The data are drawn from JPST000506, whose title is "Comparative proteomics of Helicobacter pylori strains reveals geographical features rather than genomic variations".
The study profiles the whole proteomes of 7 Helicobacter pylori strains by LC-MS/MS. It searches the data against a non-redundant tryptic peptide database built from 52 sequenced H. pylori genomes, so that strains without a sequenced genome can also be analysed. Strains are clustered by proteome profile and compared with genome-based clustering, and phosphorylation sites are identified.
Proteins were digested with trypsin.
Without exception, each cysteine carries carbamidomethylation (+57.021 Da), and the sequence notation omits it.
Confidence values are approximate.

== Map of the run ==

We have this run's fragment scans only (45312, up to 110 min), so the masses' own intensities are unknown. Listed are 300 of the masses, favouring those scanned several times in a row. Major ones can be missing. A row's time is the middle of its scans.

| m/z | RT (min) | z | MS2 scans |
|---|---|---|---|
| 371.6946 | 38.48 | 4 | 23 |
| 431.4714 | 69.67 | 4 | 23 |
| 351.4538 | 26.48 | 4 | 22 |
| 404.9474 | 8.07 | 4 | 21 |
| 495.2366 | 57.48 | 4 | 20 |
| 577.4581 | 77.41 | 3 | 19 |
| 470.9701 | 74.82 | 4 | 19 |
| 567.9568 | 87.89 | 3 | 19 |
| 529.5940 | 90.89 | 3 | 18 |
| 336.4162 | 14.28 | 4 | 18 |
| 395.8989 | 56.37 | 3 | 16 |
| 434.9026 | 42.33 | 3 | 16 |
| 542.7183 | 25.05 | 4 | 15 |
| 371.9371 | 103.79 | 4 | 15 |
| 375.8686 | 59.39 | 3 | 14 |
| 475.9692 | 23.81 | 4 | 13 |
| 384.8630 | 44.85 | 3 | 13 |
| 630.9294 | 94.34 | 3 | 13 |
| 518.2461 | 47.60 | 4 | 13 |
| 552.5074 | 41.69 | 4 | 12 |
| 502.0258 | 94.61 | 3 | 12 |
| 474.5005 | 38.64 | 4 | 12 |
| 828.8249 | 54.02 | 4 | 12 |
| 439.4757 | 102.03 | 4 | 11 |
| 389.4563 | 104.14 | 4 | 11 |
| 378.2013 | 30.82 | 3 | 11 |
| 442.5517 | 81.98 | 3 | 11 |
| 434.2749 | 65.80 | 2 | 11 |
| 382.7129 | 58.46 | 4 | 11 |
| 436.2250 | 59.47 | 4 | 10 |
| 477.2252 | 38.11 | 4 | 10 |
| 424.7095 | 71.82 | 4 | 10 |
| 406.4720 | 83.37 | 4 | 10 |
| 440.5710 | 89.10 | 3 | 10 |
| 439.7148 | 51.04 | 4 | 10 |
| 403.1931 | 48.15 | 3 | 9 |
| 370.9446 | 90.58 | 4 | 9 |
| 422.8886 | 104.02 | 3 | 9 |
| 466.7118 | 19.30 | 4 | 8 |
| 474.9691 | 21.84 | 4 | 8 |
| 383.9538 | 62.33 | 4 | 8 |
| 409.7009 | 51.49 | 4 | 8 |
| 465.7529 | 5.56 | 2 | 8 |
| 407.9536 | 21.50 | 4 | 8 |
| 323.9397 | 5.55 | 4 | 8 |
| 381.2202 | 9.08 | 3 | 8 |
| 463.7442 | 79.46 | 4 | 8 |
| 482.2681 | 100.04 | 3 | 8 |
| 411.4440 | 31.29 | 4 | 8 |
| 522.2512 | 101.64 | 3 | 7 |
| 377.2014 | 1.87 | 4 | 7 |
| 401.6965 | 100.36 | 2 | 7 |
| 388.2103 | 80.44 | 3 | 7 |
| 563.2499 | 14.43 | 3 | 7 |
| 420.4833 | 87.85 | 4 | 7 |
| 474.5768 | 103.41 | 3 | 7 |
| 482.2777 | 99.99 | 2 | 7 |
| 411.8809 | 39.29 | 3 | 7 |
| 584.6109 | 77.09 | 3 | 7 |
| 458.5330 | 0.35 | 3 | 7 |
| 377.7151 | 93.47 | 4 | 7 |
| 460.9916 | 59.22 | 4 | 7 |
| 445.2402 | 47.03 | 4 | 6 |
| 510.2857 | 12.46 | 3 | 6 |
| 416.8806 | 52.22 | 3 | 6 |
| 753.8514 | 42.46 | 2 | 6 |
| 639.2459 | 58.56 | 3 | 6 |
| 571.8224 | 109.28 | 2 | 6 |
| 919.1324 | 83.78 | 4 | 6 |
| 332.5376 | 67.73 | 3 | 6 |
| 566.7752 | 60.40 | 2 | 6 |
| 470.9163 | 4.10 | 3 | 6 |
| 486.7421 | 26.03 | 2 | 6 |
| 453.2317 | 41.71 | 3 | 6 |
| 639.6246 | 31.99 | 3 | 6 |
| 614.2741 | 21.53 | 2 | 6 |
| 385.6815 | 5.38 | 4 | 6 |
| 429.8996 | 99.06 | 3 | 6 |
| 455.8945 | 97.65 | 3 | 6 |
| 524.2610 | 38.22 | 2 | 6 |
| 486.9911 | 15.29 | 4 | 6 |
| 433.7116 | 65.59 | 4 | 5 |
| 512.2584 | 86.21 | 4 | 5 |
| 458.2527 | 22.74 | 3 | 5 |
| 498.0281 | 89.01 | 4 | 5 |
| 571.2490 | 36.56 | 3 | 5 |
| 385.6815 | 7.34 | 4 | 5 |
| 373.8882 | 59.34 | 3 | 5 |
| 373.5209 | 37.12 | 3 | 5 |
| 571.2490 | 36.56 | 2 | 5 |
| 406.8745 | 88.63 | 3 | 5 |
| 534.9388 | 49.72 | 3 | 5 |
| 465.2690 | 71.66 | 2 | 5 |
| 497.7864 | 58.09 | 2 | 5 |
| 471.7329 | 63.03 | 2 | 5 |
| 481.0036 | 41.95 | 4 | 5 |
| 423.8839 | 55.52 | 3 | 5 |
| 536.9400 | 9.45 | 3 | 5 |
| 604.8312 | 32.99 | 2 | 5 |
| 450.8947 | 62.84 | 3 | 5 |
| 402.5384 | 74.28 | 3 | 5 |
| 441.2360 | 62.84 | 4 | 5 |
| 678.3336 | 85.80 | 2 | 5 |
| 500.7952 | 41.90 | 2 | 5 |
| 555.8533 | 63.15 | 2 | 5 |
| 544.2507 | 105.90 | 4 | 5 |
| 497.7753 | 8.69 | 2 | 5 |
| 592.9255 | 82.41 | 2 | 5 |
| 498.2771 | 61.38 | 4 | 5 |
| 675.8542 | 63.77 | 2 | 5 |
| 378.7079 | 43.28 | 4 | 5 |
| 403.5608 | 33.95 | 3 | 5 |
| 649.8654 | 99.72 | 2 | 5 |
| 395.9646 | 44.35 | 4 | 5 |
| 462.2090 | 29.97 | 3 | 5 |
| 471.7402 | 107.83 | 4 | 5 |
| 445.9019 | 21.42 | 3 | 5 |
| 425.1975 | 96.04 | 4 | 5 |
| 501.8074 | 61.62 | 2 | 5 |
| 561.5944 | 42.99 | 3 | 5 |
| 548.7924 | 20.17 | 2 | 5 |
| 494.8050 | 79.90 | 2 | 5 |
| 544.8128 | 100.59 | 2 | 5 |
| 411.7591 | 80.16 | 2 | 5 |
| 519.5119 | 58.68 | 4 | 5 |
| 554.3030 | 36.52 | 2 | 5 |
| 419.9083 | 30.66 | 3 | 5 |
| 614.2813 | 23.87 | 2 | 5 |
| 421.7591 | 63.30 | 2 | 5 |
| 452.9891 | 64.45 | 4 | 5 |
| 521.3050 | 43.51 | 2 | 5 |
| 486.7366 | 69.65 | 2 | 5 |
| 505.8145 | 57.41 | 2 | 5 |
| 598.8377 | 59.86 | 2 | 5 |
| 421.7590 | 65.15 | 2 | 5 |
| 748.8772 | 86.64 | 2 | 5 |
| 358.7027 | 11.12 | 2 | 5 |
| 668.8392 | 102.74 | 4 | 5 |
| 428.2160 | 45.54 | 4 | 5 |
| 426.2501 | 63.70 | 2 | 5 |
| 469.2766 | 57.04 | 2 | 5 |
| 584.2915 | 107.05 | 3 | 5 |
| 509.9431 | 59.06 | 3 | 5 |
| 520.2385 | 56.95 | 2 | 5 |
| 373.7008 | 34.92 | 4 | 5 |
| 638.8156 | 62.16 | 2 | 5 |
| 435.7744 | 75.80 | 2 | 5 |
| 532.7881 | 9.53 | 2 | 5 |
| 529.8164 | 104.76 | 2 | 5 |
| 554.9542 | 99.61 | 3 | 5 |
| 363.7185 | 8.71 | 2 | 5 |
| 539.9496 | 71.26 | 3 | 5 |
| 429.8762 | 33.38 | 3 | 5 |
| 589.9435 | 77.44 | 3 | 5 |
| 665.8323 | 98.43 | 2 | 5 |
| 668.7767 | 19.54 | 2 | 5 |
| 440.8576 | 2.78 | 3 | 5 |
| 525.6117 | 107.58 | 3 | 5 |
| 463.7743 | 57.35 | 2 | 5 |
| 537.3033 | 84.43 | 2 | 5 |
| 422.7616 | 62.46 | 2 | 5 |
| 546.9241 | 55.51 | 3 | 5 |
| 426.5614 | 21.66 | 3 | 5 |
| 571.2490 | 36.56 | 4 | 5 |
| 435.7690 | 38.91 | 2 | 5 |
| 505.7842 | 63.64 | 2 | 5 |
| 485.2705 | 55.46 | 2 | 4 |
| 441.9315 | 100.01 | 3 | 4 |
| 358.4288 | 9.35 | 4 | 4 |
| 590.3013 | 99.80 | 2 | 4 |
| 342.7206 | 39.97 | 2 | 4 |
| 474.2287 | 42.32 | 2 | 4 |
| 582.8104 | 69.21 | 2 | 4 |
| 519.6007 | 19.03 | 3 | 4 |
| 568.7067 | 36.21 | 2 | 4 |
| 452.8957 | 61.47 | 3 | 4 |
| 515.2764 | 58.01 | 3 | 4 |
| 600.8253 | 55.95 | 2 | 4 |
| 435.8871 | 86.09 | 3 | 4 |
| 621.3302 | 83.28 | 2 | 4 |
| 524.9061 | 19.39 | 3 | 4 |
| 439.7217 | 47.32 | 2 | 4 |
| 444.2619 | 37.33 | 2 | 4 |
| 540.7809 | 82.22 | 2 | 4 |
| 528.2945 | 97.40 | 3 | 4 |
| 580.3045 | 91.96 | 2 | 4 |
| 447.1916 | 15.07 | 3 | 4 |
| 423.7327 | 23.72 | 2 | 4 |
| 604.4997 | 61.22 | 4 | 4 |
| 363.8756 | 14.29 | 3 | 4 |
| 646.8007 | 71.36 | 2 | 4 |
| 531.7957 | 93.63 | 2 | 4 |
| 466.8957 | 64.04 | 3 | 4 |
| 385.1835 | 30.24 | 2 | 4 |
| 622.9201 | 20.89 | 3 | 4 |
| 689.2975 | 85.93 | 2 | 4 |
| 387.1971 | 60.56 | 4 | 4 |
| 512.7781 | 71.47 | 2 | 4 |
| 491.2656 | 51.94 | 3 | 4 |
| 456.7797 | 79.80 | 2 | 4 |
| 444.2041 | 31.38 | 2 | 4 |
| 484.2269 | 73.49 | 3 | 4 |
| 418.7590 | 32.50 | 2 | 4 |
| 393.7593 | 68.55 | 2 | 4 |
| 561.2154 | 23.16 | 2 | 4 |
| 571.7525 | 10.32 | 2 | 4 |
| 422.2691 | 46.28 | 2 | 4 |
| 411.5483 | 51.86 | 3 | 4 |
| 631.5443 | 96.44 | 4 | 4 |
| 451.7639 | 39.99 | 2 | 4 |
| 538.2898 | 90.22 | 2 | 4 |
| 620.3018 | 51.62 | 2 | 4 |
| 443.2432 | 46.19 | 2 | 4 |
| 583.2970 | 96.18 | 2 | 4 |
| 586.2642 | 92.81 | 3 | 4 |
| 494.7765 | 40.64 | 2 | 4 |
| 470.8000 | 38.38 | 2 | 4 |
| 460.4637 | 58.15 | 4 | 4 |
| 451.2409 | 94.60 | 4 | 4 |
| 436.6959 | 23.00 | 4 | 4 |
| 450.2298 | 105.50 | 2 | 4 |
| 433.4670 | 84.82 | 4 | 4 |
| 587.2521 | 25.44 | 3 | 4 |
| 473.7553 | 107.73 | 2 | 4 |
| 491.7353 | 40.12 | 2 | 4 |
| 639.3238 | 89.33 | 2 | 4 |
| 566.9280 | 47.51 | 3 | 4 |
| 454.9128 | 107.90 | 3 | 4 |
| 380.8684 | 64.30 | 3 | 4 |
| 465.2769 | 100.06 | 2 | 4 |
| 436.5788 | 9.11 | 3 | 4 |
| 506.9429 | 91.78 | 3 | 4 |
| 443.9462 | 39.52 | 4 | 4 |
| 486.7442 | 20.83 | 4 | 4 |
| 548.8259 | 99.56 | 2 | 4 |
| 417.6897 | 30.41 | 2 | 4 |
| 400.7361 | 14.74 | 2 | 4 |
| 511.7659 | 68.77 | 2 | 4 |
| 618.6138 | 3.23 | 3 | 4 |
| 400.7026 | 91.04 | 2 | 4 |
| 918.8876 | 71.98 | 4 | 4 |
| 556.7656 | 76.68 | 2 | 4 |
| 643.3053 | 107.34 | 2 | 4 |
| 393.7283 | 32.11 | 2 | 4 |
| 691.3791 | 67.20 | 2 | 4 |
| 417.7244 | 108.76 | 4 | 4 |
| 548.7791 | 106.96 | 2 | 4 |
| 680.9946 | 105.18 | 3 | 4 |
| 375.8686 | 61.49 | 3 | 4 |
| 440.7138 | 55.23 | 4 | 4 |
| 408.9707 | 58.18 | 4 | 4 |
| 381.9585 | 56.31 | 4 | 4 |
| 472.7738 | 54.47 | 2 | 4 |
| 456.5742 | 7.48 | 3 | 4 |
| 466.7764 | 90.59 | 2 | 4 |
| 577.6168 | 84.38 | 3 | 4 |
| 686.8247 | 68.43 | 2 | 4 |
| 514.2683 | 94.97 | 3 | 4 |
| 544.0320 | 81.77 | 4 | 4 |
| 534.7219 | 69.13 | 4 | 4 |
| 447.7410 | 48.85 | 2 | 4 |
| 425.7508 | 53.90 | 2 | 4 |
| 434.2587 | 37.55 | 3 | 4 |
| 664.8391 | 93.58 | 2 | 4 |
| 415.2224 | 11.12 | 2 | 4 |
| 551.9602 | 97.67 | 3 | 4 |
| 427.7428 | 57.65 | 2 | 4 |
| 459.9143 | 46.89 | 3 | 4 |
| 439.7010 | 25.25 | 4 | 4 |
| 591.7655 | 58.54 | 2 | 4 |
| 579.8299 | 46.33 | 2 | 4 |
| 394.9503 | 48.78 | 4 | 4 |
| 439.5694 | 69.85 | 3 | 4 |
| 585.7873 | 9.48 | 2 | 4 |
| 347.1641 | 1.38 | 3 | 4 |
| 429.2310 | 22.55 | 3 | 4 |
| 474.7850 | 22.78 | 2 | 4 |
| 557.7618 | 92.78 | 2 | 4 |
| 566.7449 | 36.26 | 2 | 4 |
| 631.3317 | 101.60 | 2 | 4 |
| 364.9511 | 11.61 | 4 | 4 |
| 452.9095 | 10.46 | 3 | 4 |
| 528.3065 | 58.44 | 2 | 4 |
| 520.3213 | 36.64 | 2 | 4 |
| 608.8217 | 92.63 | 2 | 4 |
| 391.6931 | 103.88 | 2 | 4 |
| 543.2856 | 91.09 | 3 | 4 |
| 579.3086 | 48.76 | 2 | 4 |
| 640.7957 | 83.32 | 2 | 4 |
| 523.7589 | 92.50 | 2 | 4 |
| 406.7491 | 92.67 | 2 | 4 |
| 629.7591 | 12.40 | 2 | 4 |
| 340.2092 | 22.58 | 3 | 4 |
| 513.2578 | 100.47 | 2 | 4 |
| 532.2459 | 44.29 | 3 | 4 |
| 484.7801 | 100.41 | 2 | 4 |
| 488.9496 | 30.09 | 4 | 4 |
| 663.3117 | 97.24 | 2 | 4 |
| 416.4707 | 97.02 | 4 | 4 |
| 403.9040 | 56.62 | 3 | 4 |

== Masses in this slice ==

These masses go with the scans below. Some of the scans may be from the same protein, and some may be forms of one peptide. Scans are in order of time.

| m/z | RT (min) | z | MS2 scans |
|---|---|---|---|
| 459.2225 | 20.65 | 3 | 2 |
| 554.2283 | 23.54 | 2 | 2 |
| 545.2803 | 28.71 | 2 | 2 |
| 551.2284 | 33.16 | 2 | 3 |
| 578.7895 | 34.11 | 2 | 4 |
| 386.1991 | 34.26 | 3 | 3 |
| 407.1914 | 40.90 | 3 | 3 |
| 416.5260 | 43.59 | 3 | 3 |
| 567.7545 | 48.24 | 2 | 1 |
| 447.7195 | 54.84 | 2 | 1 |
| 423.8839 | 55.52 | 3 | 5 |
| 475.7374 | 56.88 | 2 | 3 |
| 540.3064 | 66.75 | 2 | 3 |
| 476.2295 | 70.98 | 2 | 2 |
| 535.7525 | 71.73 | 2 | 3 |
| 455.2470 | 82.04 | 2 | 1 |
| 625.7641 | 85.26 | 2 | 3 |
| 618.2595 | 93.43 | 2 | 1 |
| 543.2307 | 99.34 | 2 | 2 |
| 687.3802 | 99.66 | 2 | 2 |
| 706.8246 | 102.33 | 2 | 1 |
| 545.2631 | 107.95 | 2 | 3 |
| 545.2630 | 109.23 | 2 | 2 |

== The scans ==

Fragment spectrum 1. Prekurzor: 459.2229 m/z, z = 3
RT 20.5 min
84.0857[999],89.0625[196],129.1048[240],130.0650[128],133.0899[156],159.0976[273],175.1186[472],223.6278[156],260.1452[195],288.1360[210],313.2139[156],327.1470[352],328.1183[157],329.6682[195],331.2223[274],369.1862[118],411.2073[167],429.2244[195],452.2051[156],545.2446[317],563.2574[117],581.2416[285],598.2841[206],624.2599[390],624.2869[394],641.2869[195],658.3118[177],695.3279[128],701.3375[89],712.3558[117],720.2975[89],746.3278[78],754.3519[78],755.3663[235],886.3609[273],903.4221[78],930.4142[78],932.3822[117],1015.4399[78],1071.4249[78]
Plausible peptides:
1) KGTWMNPDDRR [99%]
Source protein: Acetone carboxylase subunit alpha (F7209_03990, A0ABD6HIV7)
Fragment assignments: y1 175.1186, y3²⁺ 223.6278, y5²⁺ 329.6682, y2 331.2223, y3-NH3 429.2244, y7²⁺ 452.2051, y8²⁺ 545.2446, y10²⁺ 624.2869, y6-H2O 754.3519, y7 903.4221, b8 930.4142

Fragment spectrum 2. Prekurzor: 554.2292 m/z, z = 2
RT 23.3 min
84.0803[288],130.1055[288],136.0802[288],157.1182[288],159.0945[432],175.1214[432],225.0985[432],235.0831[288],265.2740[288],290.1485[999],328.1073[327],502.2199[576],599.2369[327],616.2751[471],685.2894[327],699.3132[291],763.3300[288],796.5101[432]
Plausible peptides:
1) GTWM[+15.9949]NPDDR [99%]
Source protein: Acetone carboxylase subunit alpha (F7209_03990, A0ABD6HIV7)
Fragment assignments: imm(W) 159.0945, y1 175.1214, y2 290.1485, y4 502.2199, y5-NH3 599.2369, y5 616.2751, b6-H2O 685.2894

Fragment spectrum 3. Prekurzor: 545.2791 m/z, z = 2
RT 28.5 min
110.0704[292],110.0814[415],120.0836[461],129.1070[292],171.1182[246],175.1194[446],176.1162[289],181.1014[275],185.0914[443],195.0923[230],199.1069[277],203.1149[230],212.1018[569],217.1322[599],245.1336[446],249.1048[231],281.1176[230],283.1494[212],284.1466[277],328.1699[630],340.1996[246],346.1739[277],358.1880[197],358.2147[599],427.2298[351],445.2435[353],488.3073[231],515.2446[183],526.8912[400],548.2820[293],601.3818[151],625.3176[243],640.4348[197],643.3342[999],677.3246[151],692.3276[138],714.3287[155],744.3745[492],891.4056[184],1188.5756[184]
Plausible peptides:
1) TPFTPTSPNK [98%]
Source protein: Phosphatidate cytidylyltransferase (cdsA, O25004)
Fragment assignments: imm(F) 120.0836, b2 199.1069, b3-H2O 328.1699, b3 346.1739, y3 358.2147, y4-H2O 427.2298, y4 445.2435, y6-H2O 625.3176, y6 643.3342, b7-H2O 714.3287, y7 744.3745

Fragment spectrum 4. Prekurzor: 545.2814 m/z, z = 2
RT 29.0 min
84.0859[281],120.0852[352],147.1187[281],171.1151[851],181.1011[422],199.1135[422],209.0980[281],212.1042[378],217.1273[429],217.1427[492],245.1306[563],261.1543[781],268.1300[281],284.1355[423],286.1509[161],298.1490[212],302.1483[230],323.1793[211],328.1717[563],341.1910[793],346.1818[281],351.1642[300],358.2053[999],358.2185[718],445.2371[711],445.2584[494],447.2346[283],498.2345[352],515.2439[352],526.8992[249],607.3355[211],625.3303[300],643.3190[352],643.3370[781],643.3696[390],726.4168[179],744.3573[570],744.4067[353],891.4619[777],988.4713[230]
The same precursor as scan 3. Shared peaks include scan 3's y3, y4 and y6.
Plausible peptides:
1) TPFTPTSPNK [99%]
Source protein: Phosphatidate cytidylyltransferase (cdsA, O25004)
Fragment assignments: a2 171.1151, y2 261.1543, y3 358.2053, y4 445.2371, y6-H2O 625.3303, y6 643.3370, y8 891.4619

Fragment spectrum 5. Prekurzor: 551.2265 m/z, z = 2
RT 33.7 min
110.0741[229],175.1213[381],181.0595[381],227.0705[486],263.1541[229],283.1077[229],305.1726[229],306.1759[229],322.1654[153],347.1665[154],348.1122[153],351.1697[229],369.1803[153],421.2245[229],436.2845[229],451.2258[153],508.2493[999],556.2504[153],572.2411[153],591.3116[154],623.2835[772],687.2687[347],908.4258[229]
Plausible peptides:
1) EDGIDSYM[+15.9949]R [90%]
Source protein: Acetone carboxylase subunit alpha (F7209_03990, A0ABD6HIV7)
Fragment assignments: y1 175.1213, b2-H2O 227.0705, y4-CH4SO 508.2493, y4 572.2411, y5 687.2687

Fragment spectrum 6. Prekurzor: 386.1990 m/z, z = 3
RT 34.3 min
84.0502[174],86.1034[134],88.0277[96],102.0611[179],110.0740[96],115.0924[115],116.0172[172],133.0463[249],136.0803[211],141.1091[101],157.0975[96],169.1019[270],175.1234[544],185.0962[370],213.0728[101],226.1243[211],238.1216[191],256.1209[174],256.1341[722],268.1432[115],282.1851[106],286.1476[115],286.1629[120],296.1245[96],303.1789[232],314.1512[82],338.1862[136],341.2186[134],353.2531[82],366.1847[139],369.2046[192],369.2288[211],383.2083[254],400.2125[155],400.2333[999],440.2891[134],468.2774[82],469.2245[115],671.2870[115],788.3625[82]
Plausible peptides:
1) SPALVECPQR [99%]
Source protein: Small ribosomal subunit protein uS12 (rpsL, P0A0X4)
Fragment assignments: a2 157.0975, b3-H2O 238.1216, b3 256.1341, int PAL 282.1851, y2-NH3 286.1476, y2 303.1789, y3-NH3 383.2083, y3 400.2333, a5 440.2891, b5 468.2774, y5-H2O 671.2870, y6 788.3625

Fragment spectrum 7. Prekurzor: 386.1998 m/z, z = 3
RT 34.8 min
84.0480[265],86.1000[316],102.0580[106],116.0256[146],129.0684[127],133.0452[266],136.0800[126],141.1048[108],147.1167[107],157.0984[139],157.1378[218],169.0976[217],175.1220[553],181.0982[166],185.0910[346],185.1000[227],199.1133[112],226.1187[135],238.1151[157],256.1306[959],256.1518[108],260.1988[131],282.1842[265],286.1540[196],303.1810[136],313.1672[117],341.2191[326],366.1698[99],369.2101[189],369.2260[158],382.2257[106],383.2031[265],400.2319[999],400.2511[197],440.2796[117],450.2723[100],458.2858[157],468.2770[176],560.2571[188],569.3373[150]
Same precursor as scan 6. The peaks in common include that scan's b3, b5, y2 and y3.
Plausible peptides:
1) SPALVECPQR [99%]
Source protein: Small ribosomal subunit protein uS12 (rpsL, P0A0X4)
Fragment assignments: a2 157.0984, int PA 169.0976, y1 175.1220, b2 185.0910, int PQ 226.1187, b3-H2O 238.1151, b3 256.1306, y2-NH3 286.1540, y2 303.1810, a4 341.2191, b4 369.2101, y3-NH3 383.2031, y3 400.2319, b5-H2O 450.2723, b5 468.2770, y4 560.2571

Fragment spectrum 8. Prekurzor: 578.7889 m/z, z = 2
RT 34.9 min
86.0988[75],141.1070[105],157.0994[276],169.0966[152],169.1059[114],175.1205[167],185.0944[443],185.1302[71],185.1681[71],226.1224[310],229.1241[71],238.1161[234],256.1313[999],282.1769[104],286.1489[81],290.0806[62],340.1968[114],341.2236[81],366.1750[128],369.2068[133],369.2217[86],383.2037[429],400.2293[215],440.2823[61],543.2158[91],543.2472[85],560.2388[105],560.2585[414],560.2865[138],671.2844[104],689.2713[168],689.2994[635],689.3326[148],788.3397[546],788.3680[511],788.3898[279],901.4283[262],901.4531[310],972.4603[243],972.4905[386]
The same neutral mass as scan 6, in a different charge state. The peaks in common include that scan's b3, y3 and y6.
Plausible peptides:
1) SPALVECPQR [99%]
Source protein: Small ribosomal subunit protein uS12 (rpsL, P0A0X4)
Fragment assignments: imm(L/I) 86.0988, a2 157.0994, int PA 169.0966, y1 175.1205, b2 185.0944, b3-H2O 238.1161, b3 256.1313, y2-NH3 286.1489, int EC 290.0806, b4 369.2068, y3-NH3 383.2037, y3 400.2293, y4 560.2585, y5-H2O 671.2844, y5 689.2994, y6 788.3680, y7 901.4531, y8 972.4905

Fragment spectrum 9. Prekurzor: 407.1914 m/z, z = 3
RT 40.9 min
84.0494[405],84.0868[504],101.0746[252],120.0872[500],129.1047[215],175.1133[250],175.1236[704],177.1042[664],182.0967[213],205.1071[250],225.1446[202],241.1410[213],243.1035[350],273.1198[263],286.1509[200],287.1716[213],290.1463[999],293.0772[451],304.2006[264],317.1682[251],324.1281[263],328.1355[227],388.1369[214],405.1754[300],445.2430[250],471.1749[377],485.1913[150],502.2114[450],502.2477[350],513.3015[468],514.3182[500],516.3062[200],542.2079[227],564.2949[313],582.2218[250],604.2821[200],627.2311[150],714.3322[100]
Plausible peptides:
1) KGTWMNPDDR [90%]
Source protein: Acetone carboxylase subunit alpha (F7209_03990, A0ABD6HIV7)
Fragment assignments: y4-NH3²⁺ 243.1035, y2-NH3 273.1198, b3 287.1716, y2 290.1463, y3 405.1754, y4-NH3 485.1913, b5 604.2821

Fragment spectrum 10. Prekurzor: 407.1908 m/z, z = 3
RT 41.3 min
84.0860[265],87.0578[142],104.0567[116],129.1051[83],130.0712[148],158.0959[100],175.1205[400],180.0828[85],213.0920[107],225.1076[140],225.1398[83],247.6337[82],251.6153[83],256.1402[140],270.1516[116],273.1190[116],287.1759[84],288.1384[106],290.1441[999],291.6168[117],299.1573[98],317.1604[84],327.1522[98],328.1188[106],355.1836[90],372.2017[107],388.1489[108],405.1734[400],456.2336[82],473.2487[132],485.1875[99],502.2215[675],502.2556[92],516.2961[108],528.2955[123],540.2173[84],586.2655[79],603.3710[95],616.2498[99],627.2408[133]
The same precursor as scan 9 and at about the same time. Shared peaks include that scan's b3, y2 and y3.
Plausible peptides:
1) KGTWMNPDDR [99%]
Source protein: Acetone carboxylase subunit alpha (F7209_03990, A0ABD6HIV7)
Fragment assignments: y1 175.1205, y4²⁺ 251.6153, y2-NH3 273.1190, b3 287.1759, y2 290.1441, y3-NH3 388.1489, y3 405.1734, b4 473.2487, y4 502.2215

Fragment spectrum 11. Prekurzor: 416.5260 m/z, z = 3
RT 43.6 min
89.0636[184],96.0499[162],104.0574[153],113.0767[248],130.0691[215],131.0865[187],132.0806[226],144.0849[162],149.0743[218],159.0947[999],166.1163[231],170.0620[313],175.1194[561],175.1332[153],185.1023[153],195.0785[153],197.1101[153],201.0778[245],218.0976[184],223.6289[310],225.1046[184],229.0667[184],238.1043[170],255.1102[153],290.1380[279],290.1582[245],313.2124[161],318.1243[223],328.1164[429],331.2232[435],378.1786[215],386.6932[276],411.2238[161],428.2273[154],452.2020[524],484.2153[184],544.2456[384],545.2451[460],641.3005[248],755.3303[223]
Compared with scan 1, this peptide measures about 128.09 Da lighter. The peaks in common include scan 1's y1, y2, y3²⁺, y7²⁺ and y8²⁺.
Plausible peptides:
1) GTWMNPDDRR [99%]
Source protein: Acetone carboxylase subunit alpha (F7209_03990, A0ABD6HIV7)
Fragment assignments: imm(W) 159.0947, y2²⁺ 166.1163, y1 175.1194, y3²⁺ 223.6289, y2-H2O 313.2124, int PDD 328.1164, y2 331.2232, y6-NH3²⁺ 378.1786, y6²⁺ 386.6932, y7²⁺ 452.2020, int PDDR 484.2153, y4-NH3 544.2456, y8²⁺ 545.2451, y5-NH3 641.3005, y6-NH3 755.3303

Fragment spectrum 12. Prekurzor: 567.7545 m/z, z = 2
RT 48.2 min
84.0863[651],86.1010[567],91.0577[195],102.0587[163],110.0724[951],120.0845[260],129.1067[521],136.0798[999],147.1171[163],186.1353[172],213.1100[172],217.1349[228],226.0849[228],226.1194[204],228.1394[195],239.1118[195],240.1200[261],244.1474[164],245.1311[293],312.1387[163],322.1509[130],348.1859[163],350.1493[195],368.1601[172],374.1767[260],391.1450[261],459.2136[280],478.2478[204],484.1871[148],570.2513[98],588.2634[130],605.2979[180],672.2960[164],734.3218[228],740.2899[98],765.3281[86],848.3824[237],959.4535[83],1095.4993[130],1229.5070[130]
Plausible peptides:
1) [+42.0106]-MLNEEQNSK [90%]
Source protein: Anaphase-promoting protein (AA973_06930, A0A1A9HCR9)
Fragment assignments: y3 348.1859, y4-NH3 459.2136, y5-NH3 588.2634, y5 605.2979, y6 734.3218, y7 848.3824

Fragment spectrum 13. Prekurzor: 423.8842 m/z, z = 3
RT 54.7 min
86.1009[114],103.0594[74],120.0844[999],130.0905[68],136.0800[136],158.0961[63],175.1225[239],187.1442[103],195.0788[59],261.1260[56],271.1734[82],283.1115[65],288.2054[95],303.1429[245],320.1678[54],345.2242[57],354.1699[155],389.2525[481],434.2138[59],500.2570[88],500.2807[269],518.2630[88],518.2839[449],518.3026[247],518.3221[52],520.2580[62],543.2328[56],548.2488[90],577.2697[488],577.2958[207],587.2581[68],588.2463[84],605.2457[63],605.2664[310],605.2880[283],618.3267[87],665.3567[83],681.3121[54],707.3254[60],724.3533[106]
Plausible peptides:
1) YRGGNGFETLR [99%]
Source protein: Acetone carboxylase subunit alpha (F7209_03990, A0ABD6HIV7)
Fragment assignments: y2-NH3 271.1734, y2 288.2054, b6²⁺ 303.1429, b2 320.1678, y3 389.2525, b4 434.2138, y4-H2O 500.2807, y4 518.3026, b5 548.2488, b6-H2O 587.2581, b6-NH3 588.2463, b6 605.2880, y5 665.3567

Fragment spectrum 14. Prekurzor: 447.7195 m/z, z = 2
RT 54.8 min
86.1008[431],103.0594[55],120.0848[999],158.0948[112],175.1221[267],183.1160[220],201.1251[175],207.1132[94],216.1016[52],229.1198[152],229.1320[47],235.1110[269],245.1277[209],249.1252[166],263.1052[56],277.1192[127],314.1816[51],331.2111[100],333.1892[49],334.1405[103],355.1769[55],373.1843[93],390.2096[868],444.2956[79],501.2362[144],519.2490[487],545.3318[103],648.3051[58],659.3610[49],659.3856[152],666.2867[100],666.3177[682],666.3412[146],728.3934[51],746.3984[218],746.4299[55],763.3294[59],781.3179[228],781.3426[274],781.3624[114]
Plausible peptides:
1) LDFEGASR [99%]
Source protein: a variant or close relative of Acetone carboxylase subunit alpha (F7209_03990, A0ABD6HIV7)
Fragment assignments: y1-NH3 158.0948, y1 175.1221, a2 201.1251, b2 229.1198, y2-NH3 245.1277, int FE-CO 249.1252, int DF 263.1052, int FE 277.1192, y3 333.1892, int FEG 334.1405, y4-NH3 373.1843, y4 390.2096, y5-H2O 501.2362, y5 519.2490, y6-H2O 648.3051, y6 666.3177, y7-H2O 763.3294, y7 781.3426

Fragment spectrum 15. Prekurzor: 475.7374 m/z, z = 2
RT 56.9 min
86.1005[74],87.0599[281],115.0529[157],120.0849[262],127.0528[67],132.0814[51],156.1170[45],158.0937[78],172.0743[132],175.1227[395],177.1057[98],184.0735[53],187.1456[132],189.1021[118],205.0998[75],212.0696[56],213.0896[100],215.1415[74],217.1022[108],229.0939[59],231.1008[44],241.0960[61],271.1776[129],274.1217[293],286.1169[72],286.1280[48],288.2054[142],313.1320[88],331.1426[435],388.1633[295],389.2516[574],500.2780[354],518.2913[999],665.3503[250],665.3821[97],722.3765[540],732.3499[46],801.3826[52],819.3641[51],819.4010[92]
Relative to scan 13, this peptide measures about 319.17 Da lighter. The peaks in common include that scan's y2, y3, y4 and y5. Shifted by that mass: that scan's b6 to 286.1169 (b4 here).
Plausible peptides:
1) GGNGFETLR [99%]
Source protein: Acetone carboxylase subunit alpha (F7209_03990, A0ABD6HIV7)
Fragment assignments: y1-NH3 158.0937, int TL-CO 187.1456, int GF 205.0998, b3-NH3 212.0696, int TL 215.1415, b3 229.0939, y2-NH3 271.1776, b4 286.1169, y2 288.2054, y3 389.2516, y4-H2O 500.2780, y4 518.2913, y5 665.3503, y6 722.3765, y7-NH3 819.4010

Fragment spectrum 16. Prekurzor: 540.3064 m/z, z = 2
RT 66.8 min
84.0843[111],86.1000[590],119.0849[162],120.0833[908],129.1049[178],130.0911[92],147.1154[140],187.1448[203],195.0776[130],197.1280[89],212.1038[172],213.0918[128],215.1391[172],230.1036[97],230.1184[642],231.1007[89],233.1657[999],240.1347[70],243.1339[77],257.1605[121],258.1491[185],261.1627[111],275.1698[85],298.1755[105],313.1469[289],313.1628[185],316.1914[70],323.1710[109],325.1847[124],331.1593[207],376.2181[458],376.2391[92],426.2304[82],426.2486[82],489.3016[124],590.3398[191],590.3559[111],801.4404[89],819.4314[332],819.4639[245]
Plausible peptides:
1) FITQTITQK [99%]
Source protein: a variant or close relative of Urease accessory protein UreH (ureH, Q09067)
Fragment assignments: imm(L/I) 86.1000, imm(F) 120.0833, y1-H2O 129.1049, y1 147.1154, int IT-CO 187.1448, int IT-H2O 197.1280, int IT 215.1391, a2 233.1657, y2-H2O 257.1605, y2-NH3 258.1491, b2 261.1627, y2 275.1698, int TIT 316.1914, y3 376.2181, y4 489.3016, y5 590.3559, y7-H2O 801.4404, y7 819.4639

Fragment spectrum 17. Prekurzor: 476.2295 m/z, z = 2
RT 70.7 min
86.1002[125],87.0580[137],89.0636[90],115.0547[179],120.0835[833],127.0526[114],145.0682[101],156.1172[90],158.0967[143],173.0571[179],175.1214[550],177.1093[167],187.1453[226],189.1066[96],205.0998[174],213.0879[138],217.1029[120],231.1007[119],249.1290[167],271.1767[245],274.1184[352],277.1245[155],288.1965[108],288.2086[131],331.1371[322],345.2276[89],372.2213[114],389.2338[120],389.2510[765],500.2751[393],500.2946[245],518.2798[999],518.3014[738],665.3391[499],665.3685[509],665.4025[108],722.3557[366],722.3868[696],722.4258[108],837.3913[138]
Relative to scan 15, this peptide measures about 0.98 Da heavier. Shared peaks include that scan's y2, y3, y4 and y6.
Plausible peptides:
1) GGN[+0.9840]GFETLR [95%]
Source protein: Acetone carboxylase subunit alpha (F7209_03990, A0ABD6HIV7)
Fragment assignments: imm(L/I) 86.1002, a2 87.0580, imm(F) 120.0835, y1-NH3 158.0967, int GN[+0.9840] 173.0571, y1 175.1214, int GF 205.0998, int ET-H2O 213.0879, int ET 231.1007, y2-NH3 271.1767, y2 288.2086, y3-NH3 372.2213, y3 389.2510, y4-H2O 500.2751, y4 518.3014, y5 665.3685, y6 722.3868

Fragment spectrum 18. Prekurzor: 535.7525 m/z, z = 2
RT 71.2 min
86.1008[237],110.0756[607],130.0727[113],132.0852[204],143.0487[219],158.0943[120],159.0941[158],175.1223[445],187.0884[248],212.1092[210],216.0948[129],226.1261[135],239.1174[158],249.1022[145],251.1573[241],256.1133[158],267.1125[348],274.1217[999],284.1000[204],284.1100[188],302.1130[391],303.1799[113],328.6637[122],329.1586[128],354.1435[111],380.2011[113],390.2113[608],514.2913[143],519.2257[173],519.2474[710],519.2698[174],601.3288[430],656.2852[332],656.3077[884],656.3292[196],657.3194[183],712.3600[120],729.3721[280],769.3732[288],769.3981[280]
Plausible peptides:
1) DWLHESQR [99%]
Source protein: Acetone carboxylase subunit alpha (F7209_03990, A0ABD6HIV7)
Fragment assignments: y1-NH3 158.0943, imm(W) 159.0941, y1 175.1223, int HE 267.1125, a2 274.1217, b2-H2O 284.1000, b2 302.1130, y2 303.1799, y5²⁺ 328.6637, int HES 354.1435, y3 390.2113, y4 519.2474, y5 656.3077, y6 769.3981

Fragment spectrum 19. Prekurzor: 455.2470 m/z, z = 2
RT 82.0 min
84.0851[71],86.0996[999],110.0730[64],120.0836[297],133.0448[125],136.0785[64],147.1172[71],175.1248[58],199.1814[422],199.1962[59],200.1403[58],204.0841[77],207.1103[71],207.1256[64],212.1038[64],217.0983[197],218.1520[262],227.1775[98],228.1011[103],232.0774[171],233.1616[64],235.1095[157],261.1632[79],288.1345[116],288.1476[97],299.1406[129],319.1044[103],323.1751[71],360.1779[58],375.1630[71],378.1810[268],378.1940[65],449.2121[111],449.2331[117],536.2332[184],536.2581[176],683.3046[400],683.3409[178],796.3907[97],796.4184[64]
Plausible peptides:
1) ILFSACAK [99%]
Source protein: Protein-L-isoaspartate O-methyltransferase (pcm, P56133)
Fragment assignments: imm(F) 120.0836, imm(C(cam)) 133.0448, a2 199.1814, y2-H2O 200.1403, y2 218.1520, b2 227.1775, y3 378.1810, y4 449.2121, y5 536.2581, y6 683.3046, y7 796.3907

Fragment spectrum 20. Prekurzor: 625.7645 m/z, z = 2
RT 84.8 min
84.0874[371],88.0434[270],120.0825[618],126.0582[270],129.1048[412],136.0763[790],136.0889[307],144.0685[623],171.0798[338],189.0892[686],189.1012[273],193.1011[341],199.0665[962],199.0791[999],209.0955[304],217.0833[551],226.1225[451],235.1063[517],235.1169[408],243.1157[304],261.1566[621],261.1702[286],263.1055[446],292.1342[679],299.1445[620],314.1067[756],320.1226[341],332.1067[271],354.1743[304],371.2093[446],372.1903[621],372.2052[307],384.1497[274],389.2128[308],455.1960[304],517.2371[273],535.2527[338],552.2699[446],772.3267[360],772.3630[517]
Plausible peptides:
1) DTDFGYYQNK [99%]
Source protein: Cell shape-determining L,D-carboxypeptidase Csd6 (csd6, A0AAW9KN92)
Fragment assignments: imm(F) 120.0825, imm(Y) 136.0763, a2 189.0892, b2 217.0833, y2 261.1566, int DFG 320.1226, b3 332.1067, y3-NH3 372.1903, y3 389.2128, y4-NH3 535.2527, y4 552.2699, y6 772.3630

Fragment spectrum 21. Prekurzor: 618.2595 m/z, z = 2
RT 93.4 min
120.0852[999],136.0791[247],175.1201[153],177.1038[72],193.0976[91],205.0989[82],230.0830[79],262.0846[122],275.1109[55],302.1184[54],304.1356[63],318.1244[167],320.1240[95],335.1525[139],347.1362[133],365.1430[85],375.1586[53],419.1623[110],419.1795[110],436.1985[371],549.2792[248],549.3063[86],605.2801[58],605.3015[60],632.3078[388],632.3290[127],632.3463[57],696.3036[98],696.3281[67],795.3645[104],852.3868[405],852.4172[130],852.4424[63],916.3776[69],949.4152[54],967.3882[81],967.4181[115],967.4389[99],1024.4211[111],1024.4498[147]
Plausible peptides:
1) FGDGYM[+15.9949]ITCR [99%]
Source protein: Acetone carboxylase subunit alpha (F7209_03990, A0ABD6HIV7)
Fragment assignments: imm(Y) 136.0791, y1 175.1201, a2 177.1038, b2 205.0989, b3-H2O 302.1184, y2-NH3 318.1244, b3 320.1240, y2 335.1525, y3-NH3 419.1795, y3 436.1985, y4 549.2792, y5 696.3281, y8-CH4SO 967.4389

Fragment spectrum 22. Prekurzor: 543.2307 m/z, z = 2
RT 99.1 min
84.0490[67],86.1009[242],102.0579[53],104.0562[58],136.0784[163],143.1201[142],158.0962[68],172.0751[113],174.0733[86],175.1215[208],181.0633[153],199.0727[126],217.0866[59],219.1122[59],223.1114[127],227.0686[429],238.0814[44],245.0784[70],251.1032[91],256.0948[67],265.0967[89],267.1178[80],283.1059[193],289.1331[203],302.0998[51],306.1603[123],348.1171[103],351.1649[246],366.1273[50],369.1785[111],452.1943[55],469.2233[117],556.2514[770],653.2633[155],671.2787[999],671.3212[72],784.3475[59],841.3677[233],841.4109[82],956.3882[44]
Relative to scan 5, this peptide measures about 15.99 Da lighter. Shared peaks include scan 5's y1. Moved by the same mass: scan 5's y4 to 556.2514, y5 to 671.2787.
Plausible peptides:
1) EDGIDSYMR [99%]
Source protein: Acetone carboxylase subunit alpha (F7209_03990, A0ABD6HIV7)
Fragment assignments: imm(Y) 136.0784, y1 175.1215, b2-H2O 227.0686, b2 245.0784, int SY 251.1032, y2-NH3 289.1331, b3 302.0998, y2 306.1603, y3-NH3 452.1943, y3 469.2233, y4 556.2514, y5-H2O 653.2633, y5 671.2787

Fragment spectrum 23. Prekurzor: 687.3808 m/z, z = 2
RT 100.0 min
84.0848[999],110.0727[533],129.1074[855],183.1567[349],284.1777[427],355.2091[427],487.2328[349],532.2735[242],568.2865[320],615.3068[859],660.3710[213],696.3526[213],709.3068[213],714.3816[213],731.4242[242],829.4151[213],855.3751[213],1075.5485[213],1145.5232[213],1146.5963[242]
Plausible peptides:
1) KVAFVDVPYAHK [90%]
Source protein: Acetone carboxylase subunit alpha (F7209_03990, A0ABD6HIV7)
Fragment assignments: imm(H) 110.0727, y3 355.2091, b6 660.3710, y6 714.3816, y7 829.4151, y9 1075.5485, y10 1146.5963

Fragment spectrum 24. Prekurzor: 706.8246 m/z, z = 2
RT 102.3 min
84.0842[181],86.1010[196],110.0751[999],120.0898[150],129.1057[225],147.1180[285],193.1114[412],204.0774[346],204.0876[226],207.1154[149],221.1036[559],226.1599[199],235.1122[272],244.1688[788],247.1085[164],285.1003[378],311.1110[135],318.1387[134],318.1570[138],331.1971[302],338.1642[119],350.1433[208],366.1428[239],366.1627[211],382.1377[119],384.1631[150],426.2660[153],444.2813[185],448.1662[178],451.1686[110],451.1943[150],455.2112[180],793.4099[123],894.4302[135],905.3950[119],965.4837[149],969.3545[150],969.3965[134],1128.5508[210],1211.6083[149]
Plausible peptides:
1) HM[+15.9949]YATSFDLSPK [99%]
Source protein: Acetone carboxylase subunit alpha (F7209_03990, A0ABD6HIV7)
Fragment assignments: b2-CH4SO 221.1036, y2 244.1688, b2 285.1003, y3 331.1971, b3-CH4SO 384.1631, y4-H2O 426.2660, y4 444.2813, b3 448.1662, y7 793.4099, y9 965.4837, y10 1128.5508

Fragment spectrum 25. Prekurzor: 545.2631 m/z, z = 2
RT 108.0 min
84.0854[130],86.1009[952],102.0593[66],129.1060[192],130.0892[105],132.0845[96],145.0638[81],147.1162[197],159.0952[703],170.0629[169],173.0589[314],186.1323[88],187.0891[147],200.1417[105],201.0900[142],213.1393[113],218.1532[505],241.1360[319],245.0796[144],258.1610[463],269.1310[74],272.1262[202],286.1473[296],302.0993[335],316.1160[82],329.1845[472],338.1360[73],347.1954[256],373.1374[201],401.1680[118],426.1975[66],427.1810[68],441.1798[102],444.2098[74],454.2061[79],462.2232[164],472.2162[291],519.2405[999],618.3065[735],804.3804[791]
Plausible peptides:
1) DGIWVGDEAK [99%]
Source protein: a variant or close relative of Acetone carboxylase subunit alpha (F7209_03990, A0ABD6HIV7)
Fragment assignments: b2 173.0589, y2-H2O 200.1417, y2 218.1532, int DE 245.0796, int VGD 272.1262, int GDE 302.0993, int DEA 316.1160, y3-H2O 329.1845, y3 347.1954, int GDEA 373.1374, int VGDE 401.1680, y4-H2O 444.2098, b4-H2O 454.2061, y4 462.2232, b4 472.2162, y5 519.2405, y6 618.3065, y7 804.3804

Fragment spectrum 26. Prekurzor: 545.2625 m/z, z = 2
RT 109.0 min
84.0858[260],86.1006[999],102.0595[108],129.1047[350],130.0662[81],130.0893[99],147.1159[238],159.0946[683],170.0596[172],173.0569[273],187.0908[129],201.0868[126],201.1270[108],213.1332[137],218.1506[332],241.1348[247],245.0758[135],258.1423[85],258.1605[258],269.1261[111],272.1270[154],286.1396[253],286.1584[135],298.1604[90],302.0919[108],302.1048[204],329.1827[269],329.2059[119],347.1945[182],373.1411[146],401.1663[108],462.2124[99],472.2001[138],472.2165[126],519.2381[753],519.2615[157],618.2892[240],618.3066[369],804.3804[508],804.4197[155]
Same precursor as scan 25. Recurring here: that scan's b2, b4, y2, y3, y4, y5, y6 and y7.
Plausible peptides:
1) DGIWVGDEAK [99%]
Source protein: a variant or close relative of Acetone carboxylase subunit alpha (F7209_03990, A0ABD6HIV7)
Fragment assignments: imm(W) 159.0946, b2 173.0569, int EA 201.0868, y2-NH3 201.1270, y2 218.1506, int DE 245.0758, a3 258.1423, b3 286.1396, y3-H2O 329.1827, y3 347.1945, int VGDE 401.1663, y4 462.2124, b4 472.2165, y5 519.2381, y6 618.3066, y7 804.3804

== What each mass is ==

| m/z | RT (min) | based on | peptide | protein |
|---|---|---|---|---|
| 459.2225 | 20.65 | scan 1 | KGTWMNPDDRR | Acetone carboxylase subunit alpha (A0ABD6HIV7) |
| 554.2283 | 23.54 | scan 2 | GTWM[+15.9949]NPDDR | Acetone carboxylase subunit alpha (A0ABD6HIV7) |
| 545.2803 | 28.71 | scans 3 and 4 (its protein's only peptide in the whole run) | TPFTPTSPNK | cdsA (rests on one peptide) |
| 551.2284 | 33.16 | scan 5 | EDGIDSYM[+15.9949]R | Acetone carboxylase subunit alpha (A0ABD6HIV7) |
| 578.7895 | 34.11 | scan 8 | SPALVECPQR | rpsL |
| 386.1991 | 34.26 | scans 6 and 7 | SPALVECPQR | rpsL |
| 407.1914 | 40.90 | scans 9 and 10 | KGTWMNPDDR | Acetone carboxylase subunit alpha (A0ABD6HIV7) |
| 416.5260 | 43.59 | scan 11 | GTWMNPDDRR | Acetone carboxylase subunit alpha (A0ABD6HIV7) |
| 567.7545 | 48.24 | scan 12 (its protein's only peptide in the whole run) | [+42.0106]-MLNEEQNSK | Anaphase-promoting protein (A0A1A9HCR9) (rests on one peptide) |
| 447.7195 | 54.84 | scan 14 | LDFEGASR | a variant or close relative of Acetone carboxylase subunit alpha (A0ABD6HIV7) |
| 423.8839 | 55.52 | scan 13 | YRGGNGFETLR | Acetone carboxylase subunit alpha (A0ABD6HIV7) |
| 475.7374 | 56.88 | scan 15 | GGNGFETLR | Acetone carboxylase subunit alpha (A0ABD6HIV7) |
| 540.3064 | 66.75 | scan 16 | FITQTITQK | a variant or close relative of ureH |
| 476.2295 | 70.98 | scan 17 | GGN[+0.9840]GFETLR | Acetone carboxylase subunit alpha (A0ABD6HIV7) |
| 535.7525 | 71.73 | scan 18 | DWLHESQR | Acetone carboxylase subunit alpha (A0ABD6HIV7) |
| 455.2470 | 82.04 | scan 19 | ILFSACAK | pcm |
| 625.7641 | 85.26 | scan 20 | DTDFGYYQNK | csd6 |
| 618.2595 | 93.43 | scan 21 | FGDGYM[+15.9949]ITCR | Acetone carboxylase subunit alpha (A0ABD6HIV7) |
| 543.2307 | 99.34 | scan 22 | EDGIDSYMR | Acetone carboxylase subunit alpha (A0ABD6HIV7) |
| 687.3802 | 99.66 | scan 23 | KVAFVDVPYAHK | Acetone carboxylase subunit alpha (A0ABD6HIV7) |
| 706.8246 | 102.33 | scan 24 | HM[+15.9949]YATSFDLSPK | Acetone carboxylase subunit alpha (A0ABD6HIV7) |
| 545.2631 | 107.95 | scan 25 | DGIWVGDEAK | a variant or close relative of Acetone carboxylase subunit alpha (A0ABD6HIV7) |
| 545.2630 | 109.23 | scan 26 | DGIWVGDEAK | a variant or close relative of Acetone carboxylase subunit alpha (A0ABD6HIV7) |

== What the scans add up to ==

- Scans 1, 2, 5, 9, 10, 11, 13, 14, 15, 17, 18, 21, 22, 23, 24, 25 and 26: 13 peptides of Acetone carboxylase subunit alpha (F7209_03990, A0ABD6HIV7) or of its close relatives.